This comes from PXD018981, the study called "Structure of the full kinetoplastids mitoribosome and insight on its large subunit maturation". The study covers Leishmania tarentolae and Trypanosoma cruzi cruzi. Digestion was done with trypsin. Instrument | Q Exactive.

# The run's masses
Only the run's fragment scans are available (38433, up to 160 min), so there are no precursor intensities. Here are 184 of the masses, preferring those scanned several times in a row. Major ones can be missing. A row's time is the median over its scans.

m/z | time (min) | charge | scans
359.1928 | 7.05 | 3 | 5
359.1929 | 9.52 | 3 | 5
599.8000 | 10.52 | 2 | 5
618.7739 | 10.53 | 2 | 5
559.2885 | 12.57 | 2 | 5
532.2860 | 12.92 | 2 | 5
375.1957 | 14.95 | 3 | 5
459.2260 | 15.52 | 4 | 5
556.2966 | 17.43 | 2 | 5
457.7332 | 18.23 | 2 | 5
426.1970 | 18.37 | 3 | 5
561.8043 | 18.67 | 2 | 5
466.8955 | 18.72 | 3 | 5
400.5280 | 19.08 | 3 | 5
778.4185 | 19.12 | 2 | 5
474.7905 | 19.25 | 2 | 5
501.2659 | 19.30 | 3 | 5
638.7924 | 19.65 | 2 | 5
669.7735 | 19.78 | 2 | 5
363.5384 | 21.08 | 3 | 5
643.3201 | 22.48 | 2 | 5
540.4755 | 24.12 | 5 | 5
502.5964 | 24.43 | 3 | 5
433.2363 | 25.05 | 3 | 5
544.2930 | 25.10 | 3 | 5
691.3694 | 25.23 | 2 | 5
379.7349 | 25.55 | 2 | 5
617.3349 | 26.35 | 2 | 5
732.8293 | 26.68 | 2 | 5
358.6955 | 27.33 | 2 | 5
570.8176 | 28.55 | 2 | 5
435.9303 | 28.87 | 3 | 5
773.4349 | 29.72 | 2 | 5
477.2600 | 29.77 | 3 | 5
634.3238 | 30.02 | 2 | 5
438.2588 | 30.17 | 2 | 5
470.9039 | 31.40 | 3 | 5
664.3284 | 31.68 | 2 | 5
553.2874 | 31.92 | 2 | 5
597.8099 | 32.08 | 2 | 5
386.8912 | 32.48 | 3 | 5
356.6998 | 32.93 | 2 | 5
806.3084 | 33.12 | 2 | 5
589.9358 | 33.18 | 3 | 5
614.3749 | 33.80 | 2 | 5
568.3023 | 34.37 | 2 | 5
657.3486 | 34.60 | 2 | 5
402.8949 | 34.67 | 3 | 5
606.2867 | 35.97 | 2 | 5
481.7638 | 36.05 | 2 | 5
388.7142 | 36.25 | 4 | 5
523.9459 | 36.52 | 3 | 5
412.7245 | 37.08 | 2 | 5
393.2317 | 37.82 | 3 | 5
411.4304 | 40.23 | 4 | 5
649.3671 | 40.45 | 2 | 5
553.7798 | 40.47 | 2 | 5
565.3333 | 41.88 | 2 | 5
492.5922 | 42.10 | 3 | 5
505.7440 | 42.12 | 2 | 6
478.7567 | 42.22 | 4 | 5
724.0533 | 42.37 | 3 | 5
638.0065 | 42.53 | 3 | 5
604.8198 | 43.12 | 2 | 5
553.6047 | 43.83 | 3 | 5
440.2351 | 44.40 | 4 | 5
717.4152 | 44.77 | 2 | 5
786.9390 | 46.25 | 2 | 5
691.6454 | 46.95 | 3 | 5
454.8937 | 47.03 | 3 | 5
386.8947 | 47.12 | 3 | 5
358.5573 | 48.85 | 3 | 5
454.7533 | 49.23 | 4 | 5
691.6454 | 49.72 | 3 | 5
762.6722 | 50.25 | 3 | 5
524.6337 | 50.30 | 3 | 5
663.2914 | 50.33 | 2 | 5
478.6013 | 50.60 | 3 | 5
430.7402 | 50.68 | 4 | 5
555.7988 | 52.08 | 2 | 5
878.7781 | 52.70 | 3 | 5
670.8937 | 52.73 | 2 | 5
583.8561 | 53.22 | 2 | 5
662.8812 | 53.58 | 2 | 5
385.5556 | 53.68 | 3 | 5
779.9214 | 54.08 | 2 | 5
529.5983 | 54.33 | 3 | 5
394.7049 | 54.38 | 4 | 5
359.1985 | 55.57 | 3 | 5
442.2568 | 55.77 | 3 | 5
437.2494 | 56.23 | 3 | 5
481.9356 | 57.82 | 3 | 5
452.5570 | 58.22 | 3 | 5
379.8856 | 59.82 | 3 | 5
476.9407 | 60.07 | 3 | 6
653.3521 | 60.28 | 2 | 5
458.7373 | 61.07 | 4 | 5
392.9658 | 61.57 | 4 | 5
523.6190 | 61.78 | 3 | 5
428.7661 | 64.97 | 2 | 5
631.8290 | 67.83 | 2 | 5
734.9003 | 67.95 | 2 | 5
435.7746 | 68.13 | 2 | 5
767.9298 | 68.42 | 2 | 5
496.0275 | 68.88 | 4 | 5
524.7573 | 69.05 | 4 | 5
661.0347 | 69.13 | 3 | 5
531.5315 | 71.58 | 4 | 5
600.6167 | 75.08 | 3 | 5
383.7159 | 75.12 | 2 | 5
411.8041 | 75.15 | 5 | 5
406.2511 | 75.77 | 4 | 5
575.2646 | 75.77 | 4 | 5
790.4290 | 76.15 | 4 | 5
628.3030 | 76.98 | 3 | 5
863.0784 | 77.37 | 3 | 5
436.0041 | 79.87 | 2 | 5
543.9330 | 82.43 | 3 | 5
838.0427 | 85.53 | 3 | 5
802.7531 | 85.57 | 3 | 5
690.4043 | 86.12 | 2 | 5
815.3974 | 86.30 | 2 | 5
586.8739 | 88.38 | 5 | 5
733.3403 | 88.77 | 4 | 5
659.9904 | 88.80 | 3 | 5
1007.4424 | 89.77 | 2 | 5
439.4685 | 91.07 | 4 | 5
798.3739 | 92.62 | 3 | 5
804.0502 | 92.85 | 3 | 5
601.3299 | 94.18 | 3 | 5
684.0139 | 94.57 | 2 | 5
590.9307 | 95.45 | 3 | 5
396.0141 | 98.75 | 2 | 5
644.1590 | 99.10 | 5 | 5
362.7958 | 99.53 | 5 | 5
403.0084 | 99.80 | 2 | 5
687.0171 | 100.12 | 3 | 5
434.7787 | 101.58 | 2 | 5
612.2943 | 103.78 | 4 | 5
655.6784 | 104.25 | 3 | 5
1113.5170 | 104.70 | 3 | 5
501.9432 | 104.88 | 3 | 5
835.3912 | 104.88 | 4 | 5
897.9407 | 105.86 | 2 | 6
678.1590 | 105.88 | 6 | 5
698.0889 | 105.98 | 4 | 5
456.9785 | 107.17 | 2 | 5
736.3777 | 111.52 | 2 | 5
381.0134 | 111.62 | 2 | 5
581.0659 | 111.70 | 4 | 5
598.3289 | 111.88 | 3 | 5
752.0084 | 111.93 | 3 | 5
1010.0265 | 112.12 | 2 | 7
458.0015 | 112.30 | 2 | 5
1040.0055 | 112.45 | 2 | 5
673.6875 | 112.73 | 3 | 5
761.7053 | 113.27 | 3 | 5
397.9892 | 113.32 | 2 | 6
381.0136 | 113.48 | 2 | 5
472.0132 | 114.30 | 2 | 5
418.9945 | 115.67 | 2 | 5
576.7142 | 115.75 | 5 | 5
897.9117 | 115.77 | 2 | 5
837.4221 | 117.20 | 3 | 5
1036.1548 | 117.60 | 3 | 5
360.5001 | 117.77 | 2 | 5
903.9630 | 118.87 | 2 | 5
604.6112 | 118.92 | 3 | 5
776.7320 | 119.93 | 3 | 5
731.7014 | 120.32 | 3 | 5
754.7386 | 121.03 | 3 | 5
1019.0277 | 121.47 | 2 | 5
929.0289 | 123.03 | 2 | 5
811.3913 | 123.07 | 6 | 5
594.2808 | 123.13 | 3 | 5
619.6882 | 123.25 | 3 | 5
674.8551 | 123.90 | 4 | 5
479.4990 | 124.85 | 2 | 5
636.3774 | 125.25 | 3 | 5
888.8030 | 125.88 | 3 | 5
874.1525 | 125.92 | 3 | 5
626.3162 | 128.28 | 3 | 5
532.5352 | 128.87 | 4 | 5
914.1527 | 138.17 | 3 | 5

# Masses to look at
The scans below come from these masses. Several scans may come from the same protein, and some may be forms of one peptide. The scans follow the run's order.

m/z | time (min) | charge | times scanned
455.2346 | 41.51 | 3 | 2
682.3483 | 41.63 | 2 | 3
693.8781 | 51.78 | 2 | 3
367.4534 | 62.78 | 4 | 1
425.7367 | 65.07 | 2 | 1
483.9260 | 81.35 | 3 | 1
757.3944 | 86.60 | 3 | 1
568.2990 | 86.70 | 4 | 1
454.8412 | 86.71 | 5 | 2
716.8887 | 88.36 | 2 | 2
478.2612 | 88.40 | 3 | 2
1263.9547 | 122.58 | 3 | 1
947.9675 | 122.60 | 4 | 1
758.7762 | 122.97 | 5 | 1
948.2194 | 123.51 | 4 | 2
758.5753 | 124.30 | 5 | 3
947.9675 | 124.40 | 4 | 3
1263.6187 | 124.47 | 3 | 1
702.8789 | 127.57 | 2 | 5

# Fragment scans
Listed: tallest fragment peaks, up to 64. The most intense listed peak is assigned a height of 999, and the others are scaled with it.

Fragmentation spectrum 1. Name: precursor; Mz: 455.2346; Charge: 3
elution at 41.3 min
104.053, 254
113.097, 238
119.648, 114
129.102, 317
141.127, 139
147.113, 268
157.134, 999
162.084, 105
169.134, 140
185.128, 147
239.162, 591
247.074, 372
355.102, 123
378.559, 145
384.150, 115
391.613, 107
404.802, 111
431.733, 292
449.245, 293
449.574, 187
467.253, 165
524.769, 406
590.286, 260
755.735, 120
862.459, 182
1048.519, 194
Top candidate: ALMDASSKQGVEK
ID confidence: strong
Protein: oxoglutarate dehydrogenase (succinyl-transferring) (C3747_85g203, A0A2V2WJP5, Trypanosoma cruzi)
Peak labels:
m/z 147.113: y1
m/z 862.459: y8
m/z 431.733: y8²⁺
m/z 467.253: y9²⁺
m/z 1048.519: y10
m/z 524.769: y10²⁺
m/z 590.286: y11²⁺
m/z 185.128: b2
m/z 129.102: y1-H2O
m/z 157.134: a2
m/z 247.074: internal-MD
m/z 104.053: immonium M

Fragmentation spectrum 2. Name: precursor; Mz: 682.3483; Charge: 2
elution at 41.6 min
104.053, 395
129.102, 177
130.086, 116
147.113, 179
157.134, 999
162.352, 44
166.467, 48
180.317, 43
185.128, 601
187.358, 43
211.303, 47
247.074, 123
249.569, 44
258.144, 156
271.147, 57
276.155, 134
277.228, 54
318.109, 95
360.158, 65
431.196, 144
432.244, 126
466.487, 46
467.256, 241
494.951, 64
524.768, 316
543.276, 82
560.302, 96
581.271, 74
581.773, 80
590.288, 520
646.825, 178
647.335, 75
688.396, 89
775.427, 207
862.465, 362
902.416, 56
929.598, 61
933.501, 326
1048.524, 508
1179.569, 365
The same neutral mass as scan 1, at another charge and at about the same time. Shared peaks include scan 1's b2, y1, y8, y9²⁺, y10, y10²⁺ and y11²⁺.
Top candidate: ALMDASSKQGVEK
ID confidence: very strong
Protein: oxoglutarate dehydrogenase (succinyl-transferring) (C3747_85g203, A0A2V2WJP5, Trypanosoma cruzi)
Peak labels:
m/z 147.113: y1
m/z 276.155: y2
m/z 432.244: y4
m/z 560.302: y5
m/z 688.396: y6
m/z 775.427: y7
m/z 862.465: y8
m/z 933.501: y9
m/z 467.256: y9²⁺
m/z 1048.524: y10
m/z 524.768: y10²⁺
m/z 1179.569: y11
m/z 590.288: y11²⁺
m/z 646.825: y12²⁺
m/z 185.128: b2
m/z 431.196: b4
m/z 129.102: y1-H2O
m/z 130.086: y1-NH3
m/z 258.144: y2-H2O
m/z 543.276: y5-NH3
m/z 581.773: y11-NH3²⁺
m/z 157.134: a2
m/z 247.074: internal-MD
m/z 318.109: internal-MDA
m/z 360.158: internal-LMD
m/z 104.053: immonium M

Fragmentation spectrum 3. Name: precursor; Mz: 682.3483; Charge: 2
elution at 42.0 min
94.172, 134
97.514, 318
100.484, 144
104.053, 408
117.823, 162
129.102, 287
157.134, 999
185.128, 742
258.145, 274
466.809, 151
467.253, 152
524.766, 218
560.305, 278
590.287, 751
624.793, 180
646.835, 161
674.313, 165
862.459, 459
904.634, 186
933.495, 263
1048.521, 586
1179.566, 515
Same precursor as scan 2 and at about the same time. The peaks in common include that scan's y8, y9, y9²⁺, y10, y10²⁺, y11, y11²⁺ and y12²⁺.
Top candidate: ALMDASSKQGVEK
ID confidence: very strong
Protein: oxoglutarate dehydrogenase (succinyl-transferring) (C3747_85g203, A0A2V2WJP5, Trypanosoma cruzi)
Peak labels:
m/z 560.305: y5
m/z 862.459: y8
m/z 933.495: y9
m/z 467.253: y9²⁺
m/z 1048.521: y10
m/z 524.766: y10²⁺
m/z 1179.566: y11
m/z 590.287: y11²⁺
m/z 646.835: y12²⁺
m/z 185.128: b2
m/z 129.102: y1-H2O
m/z 258.145: y2-H2O
m/z 157.134: a2
m/z 104.053: immonium M

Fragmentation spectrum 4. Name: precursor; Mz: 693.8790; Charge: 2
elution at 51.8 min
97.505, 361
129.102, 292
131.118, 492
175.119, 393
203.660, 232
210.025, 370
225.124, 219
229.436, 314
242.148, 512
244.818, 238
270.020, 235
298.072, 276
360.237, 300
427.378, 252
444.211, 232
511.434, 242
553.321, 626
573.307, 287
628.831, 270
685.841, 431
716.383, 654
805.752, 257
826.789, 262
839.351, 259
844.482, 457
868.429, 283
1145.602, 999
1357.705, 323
Top candidate: IQSDVKYHLGAR
ID confidence: very strong
Protein: oxoglutarate dehydrogenase (succinyl-transferring) (C3747_85g203, A0A2V2WJP5, Trypanosoma cruzi)
Peak labels:
m/z 175.119: y1
m/z 553.321: y5
m/z 716.383: y6
m/z 844.482: y7
m/z 1145.602: y10
m/z 573.307: y10²⁺
m/z 242.148: b2
m/z 444.211: b4
m/z 628.831: y11-NH3²⁺
m/z 225.124: b2-NH3

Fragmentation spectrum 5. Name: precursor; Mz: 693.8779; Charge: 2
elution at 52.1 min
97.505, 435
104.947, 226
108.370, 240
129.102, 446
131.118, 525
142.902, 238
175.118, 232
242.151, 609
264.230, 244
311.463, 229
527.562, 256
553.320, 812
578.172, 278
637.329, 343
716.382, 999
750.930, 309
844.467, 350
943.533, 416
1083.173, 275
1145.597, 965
The same precursor as scan 4 and at about the same time. The peaks in common include scan 4's b2, y1, y5, y6, y7 and y10.
Top candidate: IQSDVKYHLGAR
ID confidence: very strong
Protein: oxoglutarate dehydrogenase (succinyl-transferring) (C3747_85g203, A0A2V2WJP5, Trypanosoma cruzi)
Peak labels:
m/z 175.118: y1
m/z 553.320: y5
m/z 716.382: y6
m/z 844.467: y7
m/z 943.533: y8
m/z 1145.597: y10
m/z 637.329: y11²⁺
m/z 242.151: b2

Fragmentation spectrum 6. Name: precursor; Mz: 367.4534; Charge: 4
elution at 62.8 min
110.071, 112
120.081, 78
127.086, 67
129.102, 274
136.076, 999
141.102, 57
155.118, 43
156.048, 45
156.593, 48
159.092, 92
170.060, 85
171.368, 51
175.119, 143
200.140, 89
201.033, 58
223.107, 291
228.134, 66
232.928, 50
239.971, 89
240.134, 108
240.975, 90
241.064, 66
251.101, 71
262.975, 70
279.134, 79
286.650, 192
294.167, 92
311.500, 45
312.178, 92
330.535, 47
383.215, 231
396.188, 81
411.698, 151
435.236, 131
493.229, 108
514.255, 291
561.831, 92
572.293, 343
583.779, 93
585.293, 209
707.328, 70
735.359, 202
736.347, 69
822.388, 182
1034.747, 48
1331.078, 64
Top candidate: QGVEKINIAMAHR
ID confidence: strong
Protein: oxoglutarate dehydrogenase (succinyl-transferring) (C3747_85g203, A0A2V2WJP5, Trypanosoma cruzi)
Peak labels:
m/z 175.119: y1
m/z 312.178: y2
m/z 156.593: y2²⁺
m/z 383.215: y3
m/z 514.255: y4
m/z 585.293: y5
m/z 294.167: y2-H2O
m/z 396.188: b4-H2O
m/z 110.071: immonium H
Further peaks fit a co-eluting peptide: LYSYHRPY [z=3] - y2 279.134, y3 435.236, y4 572.293, y5 735.359, y6 822.388

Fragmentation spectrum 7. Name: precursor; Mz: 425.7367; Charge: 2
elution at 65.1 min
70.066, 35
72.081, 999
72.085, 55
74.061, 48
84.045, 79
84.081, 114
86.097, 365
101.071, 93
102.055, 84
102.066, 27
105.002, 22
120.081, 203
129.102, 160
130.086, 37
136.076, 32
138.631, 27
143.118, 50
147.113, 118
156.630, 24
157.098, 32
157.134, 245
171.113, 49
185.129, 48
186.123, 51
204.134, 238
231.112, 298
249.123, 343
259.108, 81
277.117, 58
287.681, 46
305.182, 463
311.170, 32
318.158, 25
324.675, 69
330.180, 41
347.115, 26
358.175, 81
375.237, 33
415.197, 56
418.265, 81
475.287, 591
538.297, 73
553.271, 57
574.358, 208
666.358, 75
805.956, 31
Top candidate: EFVGITGK
ID confidence: very strong
Protein: oxoglutarate dehydrogenase (succinyl-transferring) (C3747_85g203, A0A2V2WJP5, Trypanosoma cruzi)
Peak labels:
m/z 147.113: y1
m/z 204.134: y2
m/z 305.182: y3
m/z 418.265: y4
m/z 475.287: y5
m/z 574.358: y6
m/z 287.681: y6²⁺
m/z 277.117: b2
m/z 129.102: y1-H2O
m/z 130.086: y1-NH3
m/z 186.123: y2-H2O
m/z 259.108: b2-H2O
m/z 358.175: b3-H2O
m/z 415.197: b4-H2O
m/z 102.055: a1
m/z 249.123: a2
m/z 143.118: internal-GI-CO
m/z 157.098: internal-VG
m/z 171.113: internal-GI
m/z 72.081: immonium V
m/z 74.061: immonium T
m/z 84.045: immonium E-H2O
m/z 84.081: immonium K-NH3
m/z 86.097: immonium L/I
m/z 120.081: immonium F

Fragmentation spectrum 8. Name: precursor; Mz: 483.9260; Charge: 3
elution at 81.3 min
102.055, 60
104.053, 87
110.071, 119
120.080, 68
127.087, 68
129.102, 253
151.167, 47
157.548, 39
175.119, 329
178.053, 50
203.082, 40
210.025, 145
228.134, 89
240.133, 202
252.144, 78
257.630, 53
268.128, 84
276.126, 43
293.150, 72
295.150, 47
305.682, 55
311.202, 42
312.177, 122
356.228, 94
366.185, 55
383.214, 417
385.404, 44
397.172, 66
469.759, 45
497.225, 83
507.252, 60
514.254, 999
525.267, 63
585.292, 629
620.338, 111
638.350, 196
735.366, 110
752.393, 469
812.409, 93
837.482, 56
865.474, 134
Relative to scan 6, the neutral mass is about 17.03 Da lighter. The peaks in common include scan 6's y1, y2, y3, y4 and y5.
Top candidate: [Gln->pyro-Glu]-QGVEKINIAMAHR
ID confidence: very strong
Protein: oxoglutarate dehydrogenase (succinyl-transferring) (C3747_85g203, A0A2V2WJP5, Trypanosoma cruzi)
Peak labels:
m/z 175.119: y1
m/z 312.177: y2
m/z 383.214: y3
m/z 514.254: y4
m/z 257.630: y4²⁺
m/z 585.292: y5
m/z 293.150: y5²⁺
m/z 812.409: y7
m/z 268.128: b3
m/z 397.172: b4
m/z 525.267: b5
m/z 638.350: b6
m/z 752.393: b7
m/z 865.474: b8
m/z 295.150: y2-NH3
m/z 366.185: y3-NH3
m/z 497.225: y4-NH3
m/z 507.252: b5-H2O
m/z 620.338: b6-H2O
m/z 735.366: b7-NH3
m/z 240.133: a3
m/z 837.482: a8
m/z 203.082: internal-AM
m/z 228.134: internal-IN
m/z 356.228: internal-KIN
m/z 102.055: immonium E
m/z 104.053: immonium M
m/z 110.071: immonium H

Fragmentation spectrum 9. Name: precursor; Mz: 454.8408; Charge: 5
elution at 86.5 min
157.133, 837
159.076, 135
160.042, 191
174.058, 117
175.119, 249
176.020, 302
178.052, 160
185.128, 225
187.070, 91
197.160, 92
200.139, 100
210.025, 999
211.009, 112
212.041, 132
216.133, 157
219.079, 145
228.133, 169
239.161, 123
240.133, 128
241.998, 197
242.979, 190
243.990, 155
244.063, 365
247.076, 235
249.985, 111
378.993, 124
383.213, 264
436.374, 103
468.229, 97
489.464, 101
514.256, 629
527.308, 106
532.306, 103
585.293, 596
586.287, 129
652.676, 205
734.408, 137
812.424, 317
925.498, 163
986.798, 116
Relative to scan 6, this peptide measures about 803.38 Da heavier. The peaks in common include scan 6's y1, y3, y4 and y5.
Top candidate: ALMDASSKQGVEKINIAMAHR
ID confidence: strong
Protein: oxoglutarate dehydrogenase (succinyl-transferring) (C3747_85g203, A0A2V2WJP5, Trypanosoma cruzi)
Peak labels:
m/z 175.119: y1
m/z 383.213: y3
m/z 514.256: y4
m/z 585.293: y5
m/z 812.424: y7
m/z 925.498: y8
m/z 527.308: y9²⁺
m/z 532.306: y14³⁺
m/z 185.128: b2
m/z 157.133: a2

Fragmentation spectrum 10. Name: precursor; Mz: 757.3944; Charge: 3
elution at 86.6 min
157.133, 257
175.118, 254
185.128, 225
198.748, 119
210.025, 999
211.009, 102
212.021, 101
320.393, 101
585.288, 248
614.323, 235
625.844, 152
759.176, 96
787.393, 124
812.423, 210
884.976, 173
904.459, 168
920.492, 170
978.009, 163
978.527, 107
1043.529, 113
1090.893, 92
The same neutral mass as scan 9, at another charge and at about the same time. Recurring here: that scan's b2, y1, y5 and y7.
Top candidate: ALMDASSKQGVEKINIAMAHR
ID confidence: strong
Protein: oxoglutarate dehydrogenase (succinyl-transferring) (C3747_85g203, A0A2V2WJP5, Trypanosoma cruzi)
Peak labels:
m/z 175.118: y1
m/z 585.288: y5
m/z 812.423: y7
m/z 884.976: y16²⁺
m/z 920.492: y17²⁺
m/z 978.009: y18²⁺
m/z 1043.529: y19²⁺
m/z 185.128: b2
m/z 157.133: a2

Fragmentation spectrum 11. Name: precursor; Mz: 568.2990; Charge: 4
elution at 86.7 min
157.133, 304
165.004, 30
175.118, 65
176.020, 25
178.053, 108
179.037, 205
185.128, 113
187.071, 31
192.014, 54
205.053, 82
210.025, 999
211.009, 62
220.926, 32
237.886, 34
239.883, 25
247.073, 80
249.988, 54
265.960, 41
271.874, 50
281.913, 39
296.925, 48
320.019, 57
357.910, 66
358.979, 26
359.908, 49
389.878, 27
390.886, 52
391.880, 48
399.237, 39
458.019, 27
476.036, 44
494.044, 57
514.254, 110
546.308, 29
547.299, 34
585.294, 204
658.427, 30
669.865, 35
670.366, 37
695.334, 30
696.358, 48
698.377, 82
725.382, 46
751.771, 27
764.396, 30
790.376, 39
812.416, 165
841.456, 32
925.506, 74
Same neutral mass as scan 9, at another charge and at about the same time. Shared peaks include scan 9's b2, y1, y4, y5, y7 and y8.
Top candidate: ALMDASSKQGVEKINIAMAHR
ID confidence: strong
Protein: oxoglutarate dehydrogenase (succinyl-transferring) (C3747_85g203, A0A2V2WJP5, Trypanosoma cruzi)
Peak labels:
m/z 175.118: y1
m/z 514.254: y4
m/z 585.294: y5
m/z 698.377: y6
m/z 812.416: y7
m/z 925.506: y8
m/z 669.865: y12²⁺
m/z 841.456: y15²⁺
m/z 185.128: b2
m/z 725.382: y13-NH3²⁺
m/z 157.133: a2
m/z 670.366: y12²⁺ iso1

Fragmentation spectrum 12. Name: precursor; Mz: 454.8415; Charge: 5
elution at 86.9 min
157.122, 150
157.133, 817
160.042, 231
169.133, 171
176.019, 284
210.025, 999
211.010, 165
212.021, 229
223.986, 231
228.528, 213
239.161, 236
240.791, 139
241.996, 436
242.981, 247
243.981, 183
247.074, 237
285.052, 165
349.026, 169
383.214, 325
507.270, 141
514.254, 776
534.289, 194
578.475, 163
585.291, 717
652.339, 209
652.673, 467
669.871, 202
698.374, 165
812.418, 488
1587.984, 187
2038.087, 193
The same precursor as scan 9 and at about the same time. Shared peaks include that scan's y3, y4, y5 and y7.
Top candidate: ALMDASSKQGVEKINIAMAHR
ID confidence: strong
Protein: oxoglutarate dehydrogenase (succinyl-transferring) (C3747_85g203, A0A2V2WJP5, Trypanosoma cruzi)
Peak labels:
m/z 383.214: y3
m/z 514.254: y4
m/z 585.291: y5
m/z 698.374: y6
m/z 812.418: y7
m/z 669.871: y12²⁺
m/z 652.339: y18³⁺
m/z 157.133: a2
m/z 652.673: y18³⁺ iso1

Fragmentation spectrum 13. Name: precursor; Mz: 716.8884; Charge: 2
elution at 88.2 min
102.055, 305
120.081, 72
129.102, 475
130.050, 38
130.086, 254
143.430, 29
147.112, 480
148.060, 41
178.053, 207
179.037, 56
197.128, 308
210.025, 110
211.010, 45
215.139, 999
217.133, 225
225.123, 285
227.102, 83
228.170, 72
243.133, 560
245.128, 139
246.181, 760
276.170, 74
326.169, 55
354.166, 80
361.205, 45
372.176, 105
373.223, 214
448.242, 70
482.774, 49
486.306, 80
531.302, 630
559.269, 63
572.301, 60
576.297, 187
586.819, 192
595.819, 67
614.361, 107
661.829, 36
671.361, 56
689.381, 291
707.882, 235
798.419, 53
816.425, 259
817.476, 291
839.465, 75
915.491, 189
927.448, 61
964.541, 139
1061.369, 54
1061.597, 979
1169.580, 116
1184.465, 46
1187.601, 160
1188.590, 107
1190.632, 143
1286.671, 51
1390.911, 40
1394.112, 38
Top candidate: ELEPFKIQSDVK
ID confidence: very strong
Protein: oxoglutarate dehydrogenase (succinyl-transferring) (C3747_85g203, A0A2V2WJP5, Trypanosoma cruzi)
Peak labels:
m/z 147.112: y1
m/z 246.181: y2
m/z 361.205: y3
m/z 448.242: y4
m/z 576.297: y5
m/z 689.381: y6
m/z 817.476: y7
m/z 964.541: y8
m/z 482.774: y8²⁺
m/z 1061.597: y9
m/z 531.302: y9²⁺
m/z 1190.632: y10
m/z 595.819: y10²⁺
m/z 243.133: b2
m/z 372.176: b3
m/z 1187.601: b10
m/z 129.102: y1-H2O
m/z 130.086: y1-NH3
m/z 228.170: y2-H2O
m/z 559.269: y5-NH3
m/z 586.819: y10-H2O²⁺
m/z 225.123: b2-H2O
m/z 354.166: b3-H2O
m/z 839.465: b7-H2O
m/z 1169.580: b10-H2O
m/z 102.055: a1
m/z 215.139: a2
m/z 707.882: parent-H2O²⁺
m/z 217.133: internal-PF-CO
m/z 227.102: internal-EP
m/z 245.128: internal-PF
m/z 276.170: internal-FK
m/z 373.223: internal-PFK
m/z 486.306: internal-PFKI
m/z 614.361: internal-PFKIQ
m/z 120.081: immonium F

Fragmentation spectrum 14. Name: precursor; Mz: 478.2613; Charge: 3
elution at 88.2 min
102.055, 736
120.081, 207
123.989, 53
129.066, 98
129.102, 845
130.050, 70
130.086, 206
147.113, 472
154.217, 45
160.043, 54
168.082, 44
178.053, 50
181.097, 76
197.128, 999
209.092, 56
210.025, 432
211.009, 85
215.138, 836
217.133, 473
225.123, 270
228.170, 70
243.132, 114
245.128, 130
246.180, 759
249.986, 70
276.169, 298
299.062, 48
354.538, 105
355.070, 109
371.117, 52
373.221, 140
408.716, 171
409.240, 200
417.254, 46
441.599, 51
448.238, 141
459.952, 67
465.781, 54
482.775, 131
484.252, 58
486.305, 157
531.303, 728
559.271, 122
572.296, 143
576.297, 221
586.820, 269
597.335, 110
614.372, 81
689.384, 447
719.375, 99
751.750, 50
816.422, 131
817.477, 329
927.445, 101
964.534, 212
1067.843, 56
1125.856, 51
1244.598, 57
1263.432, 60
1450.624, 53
The same neutral mass as scan 13, in a different charge state and at about the same time. The peaks in common include that scan's y2, y4, y5, y6, y7, y8, y8²⁺ and y9²⁺.
Top candidate: ELEPFKIQSDVK
ID confidence: very strong
Protein: oxoglutarate dehydrogenase (succinyl-transferring) (C3747_85g203, A0A2V2WJP5, Trypanosoma cruzi)
Peak labels:
m/z 147.113: y1
m/z 246.180: y2
m/z 448.238: y4
m/z 576.297: y5
m/z 689.384: y6
m/z 817.477: y7
m/z 409.240: y7²⁺
m/z 964.534: y8
m/z 482.775: y8²⁺
m/z 531.303: y9²⁺
m/z 354.538: y9³⁺
m/z 243.132: b2
m/z 129.102: y1-H2O
m/z 130.086: y1-NH3
m/z 228.170: y2-H2O
m/z 559.271: y5-NH3
m/z 586.820: y10-H2O²⁺
m/z 225.123: b2-H2O
m/z 102.055: a1
m/z 215.138: a2
m/z 217.133: internal-PF-CO
m/z 245.128: internal-PF
m/z 276.169: internal-FK
m/z 373.221: internal-PFK
m/z 486.305: internal-PFKI
m/z 120.081: immonium F

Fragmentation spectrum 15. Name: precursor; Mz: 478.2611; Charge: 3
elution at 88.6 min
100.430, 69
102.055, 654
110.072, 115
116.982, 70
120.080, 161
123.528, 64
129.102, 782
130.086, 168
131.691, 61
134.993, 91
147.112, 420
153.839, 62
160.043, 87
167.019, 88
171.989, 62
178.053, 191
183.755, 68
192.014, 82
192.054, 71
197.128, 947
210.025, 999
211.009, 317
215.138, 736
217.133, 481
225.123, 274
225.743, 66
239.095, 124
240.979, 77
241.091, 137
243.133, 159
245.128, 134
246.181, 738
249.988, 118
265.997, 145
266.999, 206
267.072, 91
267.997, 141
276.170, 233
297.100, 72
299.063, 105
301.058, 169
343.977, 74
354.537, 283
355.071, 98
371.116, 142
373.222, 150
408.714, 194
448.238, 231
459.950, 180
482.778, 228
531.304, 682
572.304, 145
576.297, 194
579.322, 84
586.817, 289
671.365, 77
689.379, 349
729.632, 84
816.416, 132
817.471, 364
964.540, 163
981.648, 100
Same precursor as scan 14 and at about the same time. Shared peaks include scan 14's y4, y5, y6, y7, y8, y8²⁺, y9²⁺ and y9³⁺.
Top candidate: ELEPFKIQSDVK
ID confidence: very strong
Protein: oxoglutarate dehydrogenase (succinyl-transferring) (C3747_85g203, A0A2V2WJP5, Trypanosoma cruzi)
Peak labels:
m/z 147.112: y1
m/z 246.181: y2
m/z 448.238: y4
m/z 576.297: y5
m/z 689.379: y6
m/z 817.471: y7
m/z 964.540: y8
m/z 482.778: y8²⁺
m/z 531.304: y9²⁺
m/z 354.537: y9³⁺
m/z 243.133: b2
m/z 129.102: y1-H2O
m/z 130.086: y1-NH3
m/z 671.365: y6-H2O
m/z 586.817: y10-H2O²⁺
m/z 225.123: b2-H2O
m/z 102.055: a1
m/z 215.138: a2
m/z 217.133: internal-PF-CO
m/z 245.128: internal-PF
m/z 276.170: internal-FK
m/z 373.222: internal-PFK
m/z 120.080: immonium F

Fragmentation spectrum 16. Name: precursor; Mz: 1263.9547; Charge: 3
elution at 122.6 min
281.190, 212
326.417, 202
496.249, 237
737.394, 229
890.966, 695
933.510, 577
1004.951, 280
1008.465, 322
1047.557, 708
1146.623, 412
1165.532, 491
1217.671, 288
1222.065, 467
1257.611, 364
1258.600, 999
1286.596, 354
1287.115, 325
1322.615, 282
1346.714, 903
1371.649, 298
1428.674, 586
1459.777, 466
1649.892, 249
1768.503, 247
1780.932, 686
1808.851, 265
Top candidate: STMTMRN[Deamidated]GKPMDTELLSNPSHLEAVNPVLQGYTR via the M+1 peak
ID confidence: strong
Next best: STMTMRNGKPMDTELLSN[Deamidated]PSHLEAVNPVLQGYTR via the M+1 peak (very weak)
Protein: oxoglutarate dehydrogenase (succinyl-transferring) (C3747_85g203, A0A2V2WJP5, Trypanosoma cruzi)
Peak labels for the leading candidate:
m/z 496.249: y4
m/z 737.394: y6
m/z 933.510: y8
m/z 1047.557: y9
m/z 1146.623: y10
m/z 1217.671: y11
m/z 1346.714: y12
m/z 1459.777: y13
m/z 1780.932: y16
m/z 890.966: y16²⁺
m/z 1008.465: b9
m/z 1004.951: b18²⁺
m/z 1165.532: b21²⁺
m/z 1222.065: b22²⁺
m/z 1286.596: b23²⁺
m/z 1371.649: b25²⁺
m/z 1428.674: b26²⁺
m/z 1257.611: parent-H2O³⁺

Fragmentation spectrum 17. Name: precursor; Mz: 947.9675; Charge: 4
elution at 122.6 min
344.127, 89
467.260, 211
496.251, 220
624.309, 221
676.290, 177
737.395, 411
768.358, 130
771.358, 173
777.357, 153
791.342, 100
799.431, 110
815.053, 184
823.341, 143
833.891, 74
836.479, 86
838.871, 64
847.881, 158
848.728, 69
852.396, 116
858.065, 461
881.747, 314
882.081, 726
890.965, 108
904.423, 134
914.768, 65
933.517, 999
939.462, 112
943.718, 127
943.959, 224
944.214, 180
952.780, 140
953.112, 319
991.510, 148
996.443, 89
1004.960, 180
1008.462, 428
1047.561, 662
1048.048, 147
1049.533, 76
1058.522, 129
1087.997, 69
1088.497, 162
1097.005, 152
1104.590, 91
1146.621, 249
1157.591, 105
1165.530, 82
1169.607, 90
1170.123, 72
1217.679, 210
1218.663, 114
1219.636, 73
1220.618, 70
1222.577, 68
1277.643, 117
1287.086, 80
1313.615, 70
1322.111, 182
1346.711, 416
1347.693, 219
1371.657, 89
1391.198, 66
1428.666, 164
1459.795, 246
Top candidate: STMTMRN[Deamidated]GKPMDTELLSNPSHLEAVNPVLQGYTR
ID confidence: strong
Protein: oxoglutarate dehydrogenase (succinyl-transferring) (C3747_85g203, A0A2V2WJP5, Trypanosoma cruzi)
Peak labels:
m/z 496.251: y4
m/z 624.309: y5
m/z 737.395: y6
m/z 933.517: y8
m/z 467.260: y8²⁺
m/z 1047.561: y9
m/z 1146.621: y10
m/z 1217.679: y11
m/z 1346.711: y12
m/z 1459.795: y13
m/z 890.965: y16²⁺
m/z 991.510: y18²⁺
m/z 1048.048: y19²⁺
m/z 1104.590: y20²⁺
m/z 1219.636: y22²⁺
m/z 1391.198: y25²⁺
m/z 823.341: b7
m/z 1008.462: b9
m/z 676.290: b12²⁺
m/z 791.342: b14²⁺
m/z 847.881: b15²⁺
m/z 904.423: b16²⁺
m/z 1004.960: b18²⁺
m/z 1097.005: b20²⁺
m/z 1165.530: b21²⁺
m/z 777.357: b21³⁺
m/z 815.053: b22³⁺
m/z 858.065: b23³⁺
m/z 1322.111: b24²⁺
m/z 881.747: b24³⁺
m/z 1371.657: b25²⁺
m/z 914.768: b25³⁺
m/z 1428.666: b26²⁺
m/z 952.780: b26³⁺
m/z 1088.497: b10-NH3
m/z 838.871: b15-H2O²⁺
m/z 996.443: b18-NH3²⁺
m/z 1087.997: b20-H2O²⁺
m/z 1313.615: b24-NH3²⁺
m/z 943.718: parent-NH3⁴⁺
m/z 344.127: internal-PMD
m/z 882.081: b24³⁺ iso1
m/z 953.112: b26³⁺ iso1

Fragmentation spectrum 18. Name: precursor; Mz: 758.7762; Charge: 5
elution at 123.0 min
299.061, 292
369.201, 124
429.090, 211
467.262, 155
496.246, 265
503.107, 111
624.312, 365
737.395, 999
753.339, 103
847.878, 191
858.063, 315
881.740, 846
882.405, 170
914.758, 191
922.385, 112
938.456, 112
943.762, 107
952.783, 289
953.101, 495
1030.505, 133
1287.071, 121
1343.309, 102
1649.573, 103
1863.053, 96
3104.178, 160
Top candidate: STMTMRN[Deamidated]GKPMDTELLSNPSHLEAVNPVLQGYTR via the M+1 peak
ID confidence: weak
Protein: oxoglutarate dehydrogenase (succinyl-transferring) (C3747_85g203, A0A2V2WJP5, Trypanosoma cruzi), if the peptide is right
Peak labels:
m/z 496.246: y4
m/z 624.312: y5
m/z 737.395: y6
m/z 369.201: y6²⁺
m/z 467.262: y8²⁺
m/z 847.878: b15²⁺
m/z 858.063: b23³⁺
m/z 881.740: b24³⁺
m/z 914.758: b25³⁺
m/z 952.783: b26³⁺

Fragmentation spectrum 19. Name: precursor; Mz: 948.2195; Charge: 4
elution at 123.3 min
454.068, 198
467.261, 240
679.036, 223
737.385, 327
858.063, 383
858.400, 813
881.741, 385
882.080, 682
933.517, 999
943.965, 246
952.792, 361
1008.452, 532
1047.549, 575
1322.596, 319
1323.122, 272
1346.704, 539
Top candidate: STMTMRN[Deamidated]GKPMDTELLSNPSHLEAVNPVLQGYTR via the M+1 peak
ID confidence: weak
Protein: oxoglutarate dehydrogenase (succinyl-transferring) (C3747_85g203, A0A2V2WJP5, Trypanosoma cruzi), if the peptide is right
Peak labels:
m/z 737.385: y6
m/z 933.517: y8
m/z 467.261: y8²⁺
m/z 1047.549: y9
m/z 1346.704: y12
m/z 1008.452: b9
m/z 858.063: b23³⁺
m/z 881.741: b24³⁺
m/z 952.792: b26³⁺
m/z 858.400: b23³⁺ iso1
m/z 882.080: b24³⁺ iso1

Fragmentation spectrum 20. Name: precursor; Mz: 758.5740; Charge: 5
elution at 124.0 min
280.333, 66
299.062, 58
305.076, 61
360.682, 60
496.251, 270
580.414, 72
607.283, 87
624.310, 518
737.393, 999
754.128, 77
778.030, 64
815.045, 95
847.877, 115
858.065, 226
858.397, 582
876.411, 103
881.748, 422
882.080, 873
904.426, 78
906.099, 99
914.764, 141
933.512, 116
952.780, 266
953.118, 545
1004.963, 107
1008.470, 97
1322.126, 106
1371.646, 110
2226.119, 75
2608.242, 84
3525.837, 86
Same neutral mass as scan 17, at another charge. Recurring here: scan 17's b24³⁺, b25²⁺, b25³⁺, b26³⁺, y4, y5, y6 and y8.
Top candidate: STMTMRN[Deamidated]GKPMDTELLSNPSHLEAVNPVLQGYTR
ID confidence: moderate
Protein: oxoglutarate dehydrogenase (succinyl-transferring) (C3747_85g203, A0A2V2WJP5, Trypanosoma cruzi), if the peptide is right
Peak labels:
m/z 496.251: y4
m/z 624.310: y5
m/z 737.393: y6
m/z 933.512: y8
m/z 1008.470: b9
m/z 847.877: b15²⁺
m/z 904.426: b16²⁺
m/z 1004.963: b18²⁺
m/z 815.045: b22³⁺
m/z 858.065: b23³⁺
m/z 1322.126: b24²⁺
m/z 881.748: b24³⁺
m/z 1371.646: b25²⁺
m/z 914.764: b25³⁺
m/z 952.780: b26³⁺
m/z 607.283: y5-NH3
m/z 360.682: y6-NH3²⁺
m/z 858.397: b23³⁺ iso1
m/z 882.080: b24³⁺ iso1
m/z 953.118: b26³⁺ iso1

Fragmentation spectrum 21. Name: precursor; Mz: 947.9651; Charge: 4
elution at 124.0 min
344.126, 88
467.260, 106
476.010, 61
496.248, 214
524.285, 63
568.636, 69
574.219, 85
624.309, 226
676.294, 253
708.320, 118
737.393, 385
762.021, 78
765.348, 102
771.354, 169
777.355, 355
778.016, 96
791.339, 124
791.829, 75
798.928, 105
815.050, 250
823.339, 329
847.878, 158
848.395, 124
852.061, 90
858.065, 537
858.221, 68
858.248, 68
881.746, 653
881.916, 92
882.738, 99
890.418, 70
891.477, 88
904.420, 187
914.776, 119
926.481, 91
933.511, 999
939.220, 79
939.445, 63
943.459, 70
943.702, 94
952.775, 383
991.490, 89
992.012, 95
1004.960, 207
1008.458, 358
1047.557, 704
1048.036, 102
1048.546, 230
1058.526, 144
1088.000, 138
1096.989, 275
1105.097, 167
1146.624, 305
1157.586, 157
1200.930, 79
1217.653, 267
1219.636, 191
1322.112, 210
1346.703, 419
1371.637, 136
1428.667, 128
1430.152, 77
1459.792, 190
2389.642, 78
Same precursor as scan 17. The peaks in common include that scan's y8²⁺, y9, y10, y11, y12, y13, y19²⁺ and y22²⁺.
Top candidate: STMTMRN[Deamidated]GKPMDTELLSNPSHLEAVNPVLQGYTR
ID confidence: very strong
Protein: oxoglutarate dehydrogenase (succinyl-transferring) (C3747_85g203, A0A2V2WJP5, Trypanosoma cruzi)
Peak labels:
m/z 496.248: y4
m/z 624.309: y5
m/z 737.393: y6
m/z 933.511: y8
m/z 467.260: y8²⁺
m/z 1047.557: y9
m/z 524.285: y9²⁺
m/z 1146.624: y10
m/z 1217.653: y11
m/z 1346.703: y12
m/z 1459.792: y13
m/z 798.928: y14²⁺
m/z 1048.036: y19²⁺
m/z 1219.636: y22²⁺
m/z 1200.930: y32³⁺
m/z 708.320: b6
m/z 823.339: b7
m/z 1008.458: b9
m/z 676.294: b12²⁺
m/z 791.339: b14²⁺
m/z 847.878: b15²⁺
m/z 904.420: b16²⁺
m/z 1004.960: b18²⁺
m/z 1096.989: b20²⁺
m/z 777.355: b21³⁺
m/z 815.050: b22³⁺
m/z 858.065: b23³⁺
m/z 1322.112: b24²⁺
m/z 881.746: b24³⁺
m/z 1371.637: b25²⁺
m/z 914.776: b25³⁺
m/z 1428.667: b26²⁺
m/z 952.775: b26³⁺
m/z 1088.000: b20-H2O²⁺
m/z 943.459: parent-H2O⁴⁺
m/z 943.702: parent-NH3⁴⁺
m/z 344.126: internal-PMD
m/z 574.219: internal-PMDTE
m/z 1048.546: y19²⁺ iso1

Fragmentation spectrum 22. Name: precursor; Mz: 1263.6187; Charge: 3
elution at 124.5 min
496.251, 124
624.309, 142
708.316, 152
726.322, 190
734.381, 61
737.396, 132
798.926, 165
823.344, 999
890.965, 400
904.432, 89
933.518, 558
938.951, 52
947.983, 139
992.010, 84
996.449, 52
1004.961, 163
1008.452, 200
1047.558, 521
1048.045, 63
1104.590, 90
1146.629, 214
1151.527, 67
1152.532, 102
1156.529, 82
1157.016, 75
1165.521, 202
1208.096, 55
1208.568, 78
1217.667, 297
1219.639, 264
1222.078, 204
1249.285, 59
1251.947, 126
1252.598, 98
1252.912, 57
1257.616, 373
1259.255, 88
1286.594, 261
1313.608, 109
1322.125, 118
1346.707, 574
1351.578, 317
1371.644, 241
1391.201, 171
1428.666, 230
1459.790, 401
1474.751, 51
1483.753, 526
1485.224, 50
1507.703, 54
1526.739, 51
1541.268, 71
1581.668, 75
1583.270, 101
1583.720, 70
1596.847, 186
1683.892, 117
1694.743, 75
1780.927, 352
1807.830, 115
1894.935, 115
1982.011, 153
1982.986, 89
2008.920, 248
The same neutral mass as scan 21, in a different charge state and at about the same time. The peaks in common include that scan's y9, y10, y11, y12, y13, y14²⁺, y19²⁺ and y22²⁺.
Top candidate: STMTMRN[Deamidated]GKPMDTELLSNPSHLEAVNPVLQGYTR
ID confidence: very strong
Protein: oxoglutarate dehydrogenase (succinyl-transferring) (C3747_85g203, A0A2V2WJP5, Trypanosoma cruzi)
Peak labels:
m/z 496.251: y4
m/z 624.309: y5
m/z 737.396: y6
m/z 933.518: y8
m/z 1047.558: y9
m/z 1146.629: y10
m/z 1217.667: y11
m/z 1346.707: y12
m/z 1459.790: y13
m/z 1596.847: y14
m/z 798.926: y14²⁺
m/z 1683.892: y15
m/z 1780.927: y16
m/z 890.965: y16²⁺
m/z 947.983: y17²⁺
m/z 1982.011: y18
m/z 1048.045: y19²⁺
m/z 1104.590: y20²⁺
m/z 1219.639: y22²⁺
m/z 1391.201: y25²⁺
m/z 1483.753: y27²⁺
m/z 1541.268: y28²⁺
m/z 708.316: b6
m/z 823.344: b7
m/z 1008.452: b9
m/z 1351.578: b12
m/z 1581.668: b14
m/z 1694.743: b15
m/z 1807.830: b16
m/z 904.432: b16²⁺
m/z 2008.920: b18
m/z 1004.961: b18²⁺
m/z 1165.521: b21²⁺
m/z 1222.078: b22²⁺
m/z 1286.594: b23²⁺
m/z 1322.125: b24²⁺
m/z 1371.644: b25²⁺
m/z 1428.666: b26²⁺
m/z 1526.739: b28²⁺
m/z 1583.270: b29²⁺
m/z 1474.751: y27-H2O²⁺
m/z 996.449: b18-NH3²⁺
m/z 1156.529: b21-H2O²⁺
m/z 1157.016: b21-NH3²⁺
m/z 1313.608: b24-NH3²⁺
m/z 1257.616: parent-H2O³⁺

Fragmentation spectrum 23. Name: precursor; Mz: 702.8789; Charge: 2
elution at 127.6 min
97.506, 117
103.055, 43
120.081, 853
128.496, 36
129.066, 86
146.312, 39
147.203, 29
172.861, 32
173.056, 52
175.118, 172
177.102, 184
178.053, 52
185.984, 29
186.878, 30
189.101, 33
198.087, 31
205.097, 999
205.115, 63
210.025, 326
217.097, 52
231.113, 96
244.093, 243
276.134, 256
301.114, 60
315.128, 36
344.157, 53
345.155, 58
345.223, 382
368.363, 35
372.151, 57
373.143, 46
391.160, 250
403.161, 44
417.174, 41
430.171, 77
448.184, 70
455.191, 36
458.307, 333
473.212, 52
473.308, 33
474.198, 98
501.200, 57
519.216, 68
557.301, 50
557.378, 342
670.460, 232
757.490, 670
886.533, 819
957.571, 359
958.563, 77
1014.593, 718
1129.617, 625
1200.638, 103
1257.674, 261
Top candidate: FGADGAESLVIGLR
ID confidence: very strong
Protein: oxoglutarate dehydrogenase (succinyl-transferring) (C3747_85g203, A0A2V2WJP5, Trypanosoma cruzi)
Peak labels:
m/z 175.118: y1
m/z 345.223: y3
m/z 458.307: y4
m/z 557.378: y5
m/z 670.460: y6
m/z 757.490: y7
m/z 886.533: y8
m/z 957.571: y9
m/z 1014.593: y10
m/z 1129.617: y11
m/z 1257.674: y13
m/z 205.097: b2
m/z 276.134: b3
m/z 391.160: b4
m/z 448.184: b5
m/z 519.216: b6
m/z 430.171: b5-H2O
m/z 177.102: a2
m/z 129.066: internal-GA
m/z 173.056: internal-DG
m/z 244.093: internal-GAD
m/z 301.114: internal-GADG
m/z 315.128: internal-ADGA
m/z 120.081: immonium F

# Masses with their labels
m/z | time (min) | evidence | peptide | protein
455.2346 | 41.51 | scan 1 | ALMDASSKQGVEK | oxoglutarate dehydrogenase (succinyl-transferring) (A0A2V2WJP5)
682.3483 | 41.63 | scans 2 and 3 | ALMDASSKQGVEK | oxoglutarate dehydrogenase (succinyl-transferring) (A0A2V2WJP5)
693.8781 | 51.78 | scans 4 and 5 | IQSDVKYHLGAR | oxoglutarate dehydrogenase (succinyl-transferring) (A0A2V2WJP5)
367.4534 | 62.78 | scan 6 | QGVEKINIAMAHR | oxoglutarate dehydrogenase (succinyl-transferring) (A0A2V2WJP5)
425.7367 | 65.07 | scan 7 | EFVGITGK | oxoglutarate dehydrogenase (succinyl-transferring) (A0A2V2WJP5)
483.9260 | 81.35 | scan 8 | [Gln->pyro-Glu]-QGVEKINIAMAHR | oxoglutarate dehydrogenase (succinyl-transferring) (A0A2V2WJP5)
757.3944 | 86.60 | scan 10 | ALMDASSKQGVEKINIAMAHR | oxoglutarate dehydrogenase (succinyl-transferring) (A0A2V2WJP5)
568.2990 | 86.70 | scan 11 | ALMDASSKQGVEKINIAMAHR | oxoglutarate dehydrogenase (succinyl-transferring) (A0A2V2WJP5)
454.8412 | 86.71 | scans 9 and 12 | ALMDASSKQGVEKINIAMAHR | oxoglutarate dehydrogenase (succinyl-transferring) (A0A2V2WJP5)
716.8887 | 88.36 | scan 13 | ELEPFKIQSDVK | oxoglutarate dehydrogenase (succinyl-transferring) (A0A2V2WJP5)
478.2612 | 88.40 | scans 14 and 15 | ELEPFKIQSDVK | oxoglutarate dehydrogenase (succinyl-transferring) (A0A2V2WJP5)
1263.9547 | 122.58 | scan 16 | STMTMRN[Deamidated]GKPMDTELLSNPSHLEAVNPVLQGYTR via the M+1 peak | oxoglutarate dehydrogenase (succinyl-transferring) (A0A2V2WJP5)
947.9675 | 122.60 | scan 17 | STMTMRN[Deamidated]GKPMDTELLSNPSHLEAVNPVLQGYTR | oxoglutarate dehydrogenase (succinyl-transferring) (A0A2V2WJP5)
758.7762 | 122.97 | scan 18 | STMTMRN[Deamidated]GKPMDTELLSNPSHLEAVNPVLQGYTR via the M+1 peak (uncertain) | oxoglutarate dehydrogenase (succinyl-transferring) (A0A2V2WJP5), if the peptide is right
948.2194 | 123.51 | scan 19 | STMTMRN[Deamidated]GKPMDTELLSNPSHLEAVNPVLQGYTR via the M+1 peak (uncertain) | oxoglutarate dehydrogenase (succinyl-transferring) (A0A2V2WJP5), if the peptide is right
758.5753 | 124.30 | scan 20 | STMTMRN[Deamidated]GKPMDTELLSNPSHLEAVNPVLQGYTR (uncertain) | oxoglutarate dehydrogenase (succinyl-transferring) (A0A2V2WJP5), if the peptide is right
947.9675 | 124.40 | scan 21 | STMTMRN[Deamidated]GKPMDTELLSNPSHLEAVNPVLQGYTR | oxoglutarate dehydrogenase (succinyl-transferring) (A0A2V2WJP5)
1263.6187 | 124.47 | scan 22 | STMTMRN[Deamidated]GKPMDTELLSNPSHLEAVNPVLQGYTR | oxoglutarate dehydrogenase (succinyl-transferring) (A0A2V2WJP5)
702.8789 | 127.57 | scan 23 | FGADGAESLVIGLR | oxoglutarate dehydrogenase (succinyl-transferring) (A0A2V2WJP5)

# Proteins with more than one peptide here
- Scans 1, 2, 3, 4, 5, 6, 7, 8, 9, 10, 11, 12, 13, 14, 15, 16, 17, 21, 22 and 23: 8 peptides of oxoglutarate dehydrogenase (succinyl-transferring) (C3747_85g203, A0A2V2WJP5, Trypanosoma cruzi). These scans cover residues 279-313 and 333-392 of its 1006 residues. Scans 18, 19 and 20 may belong here too.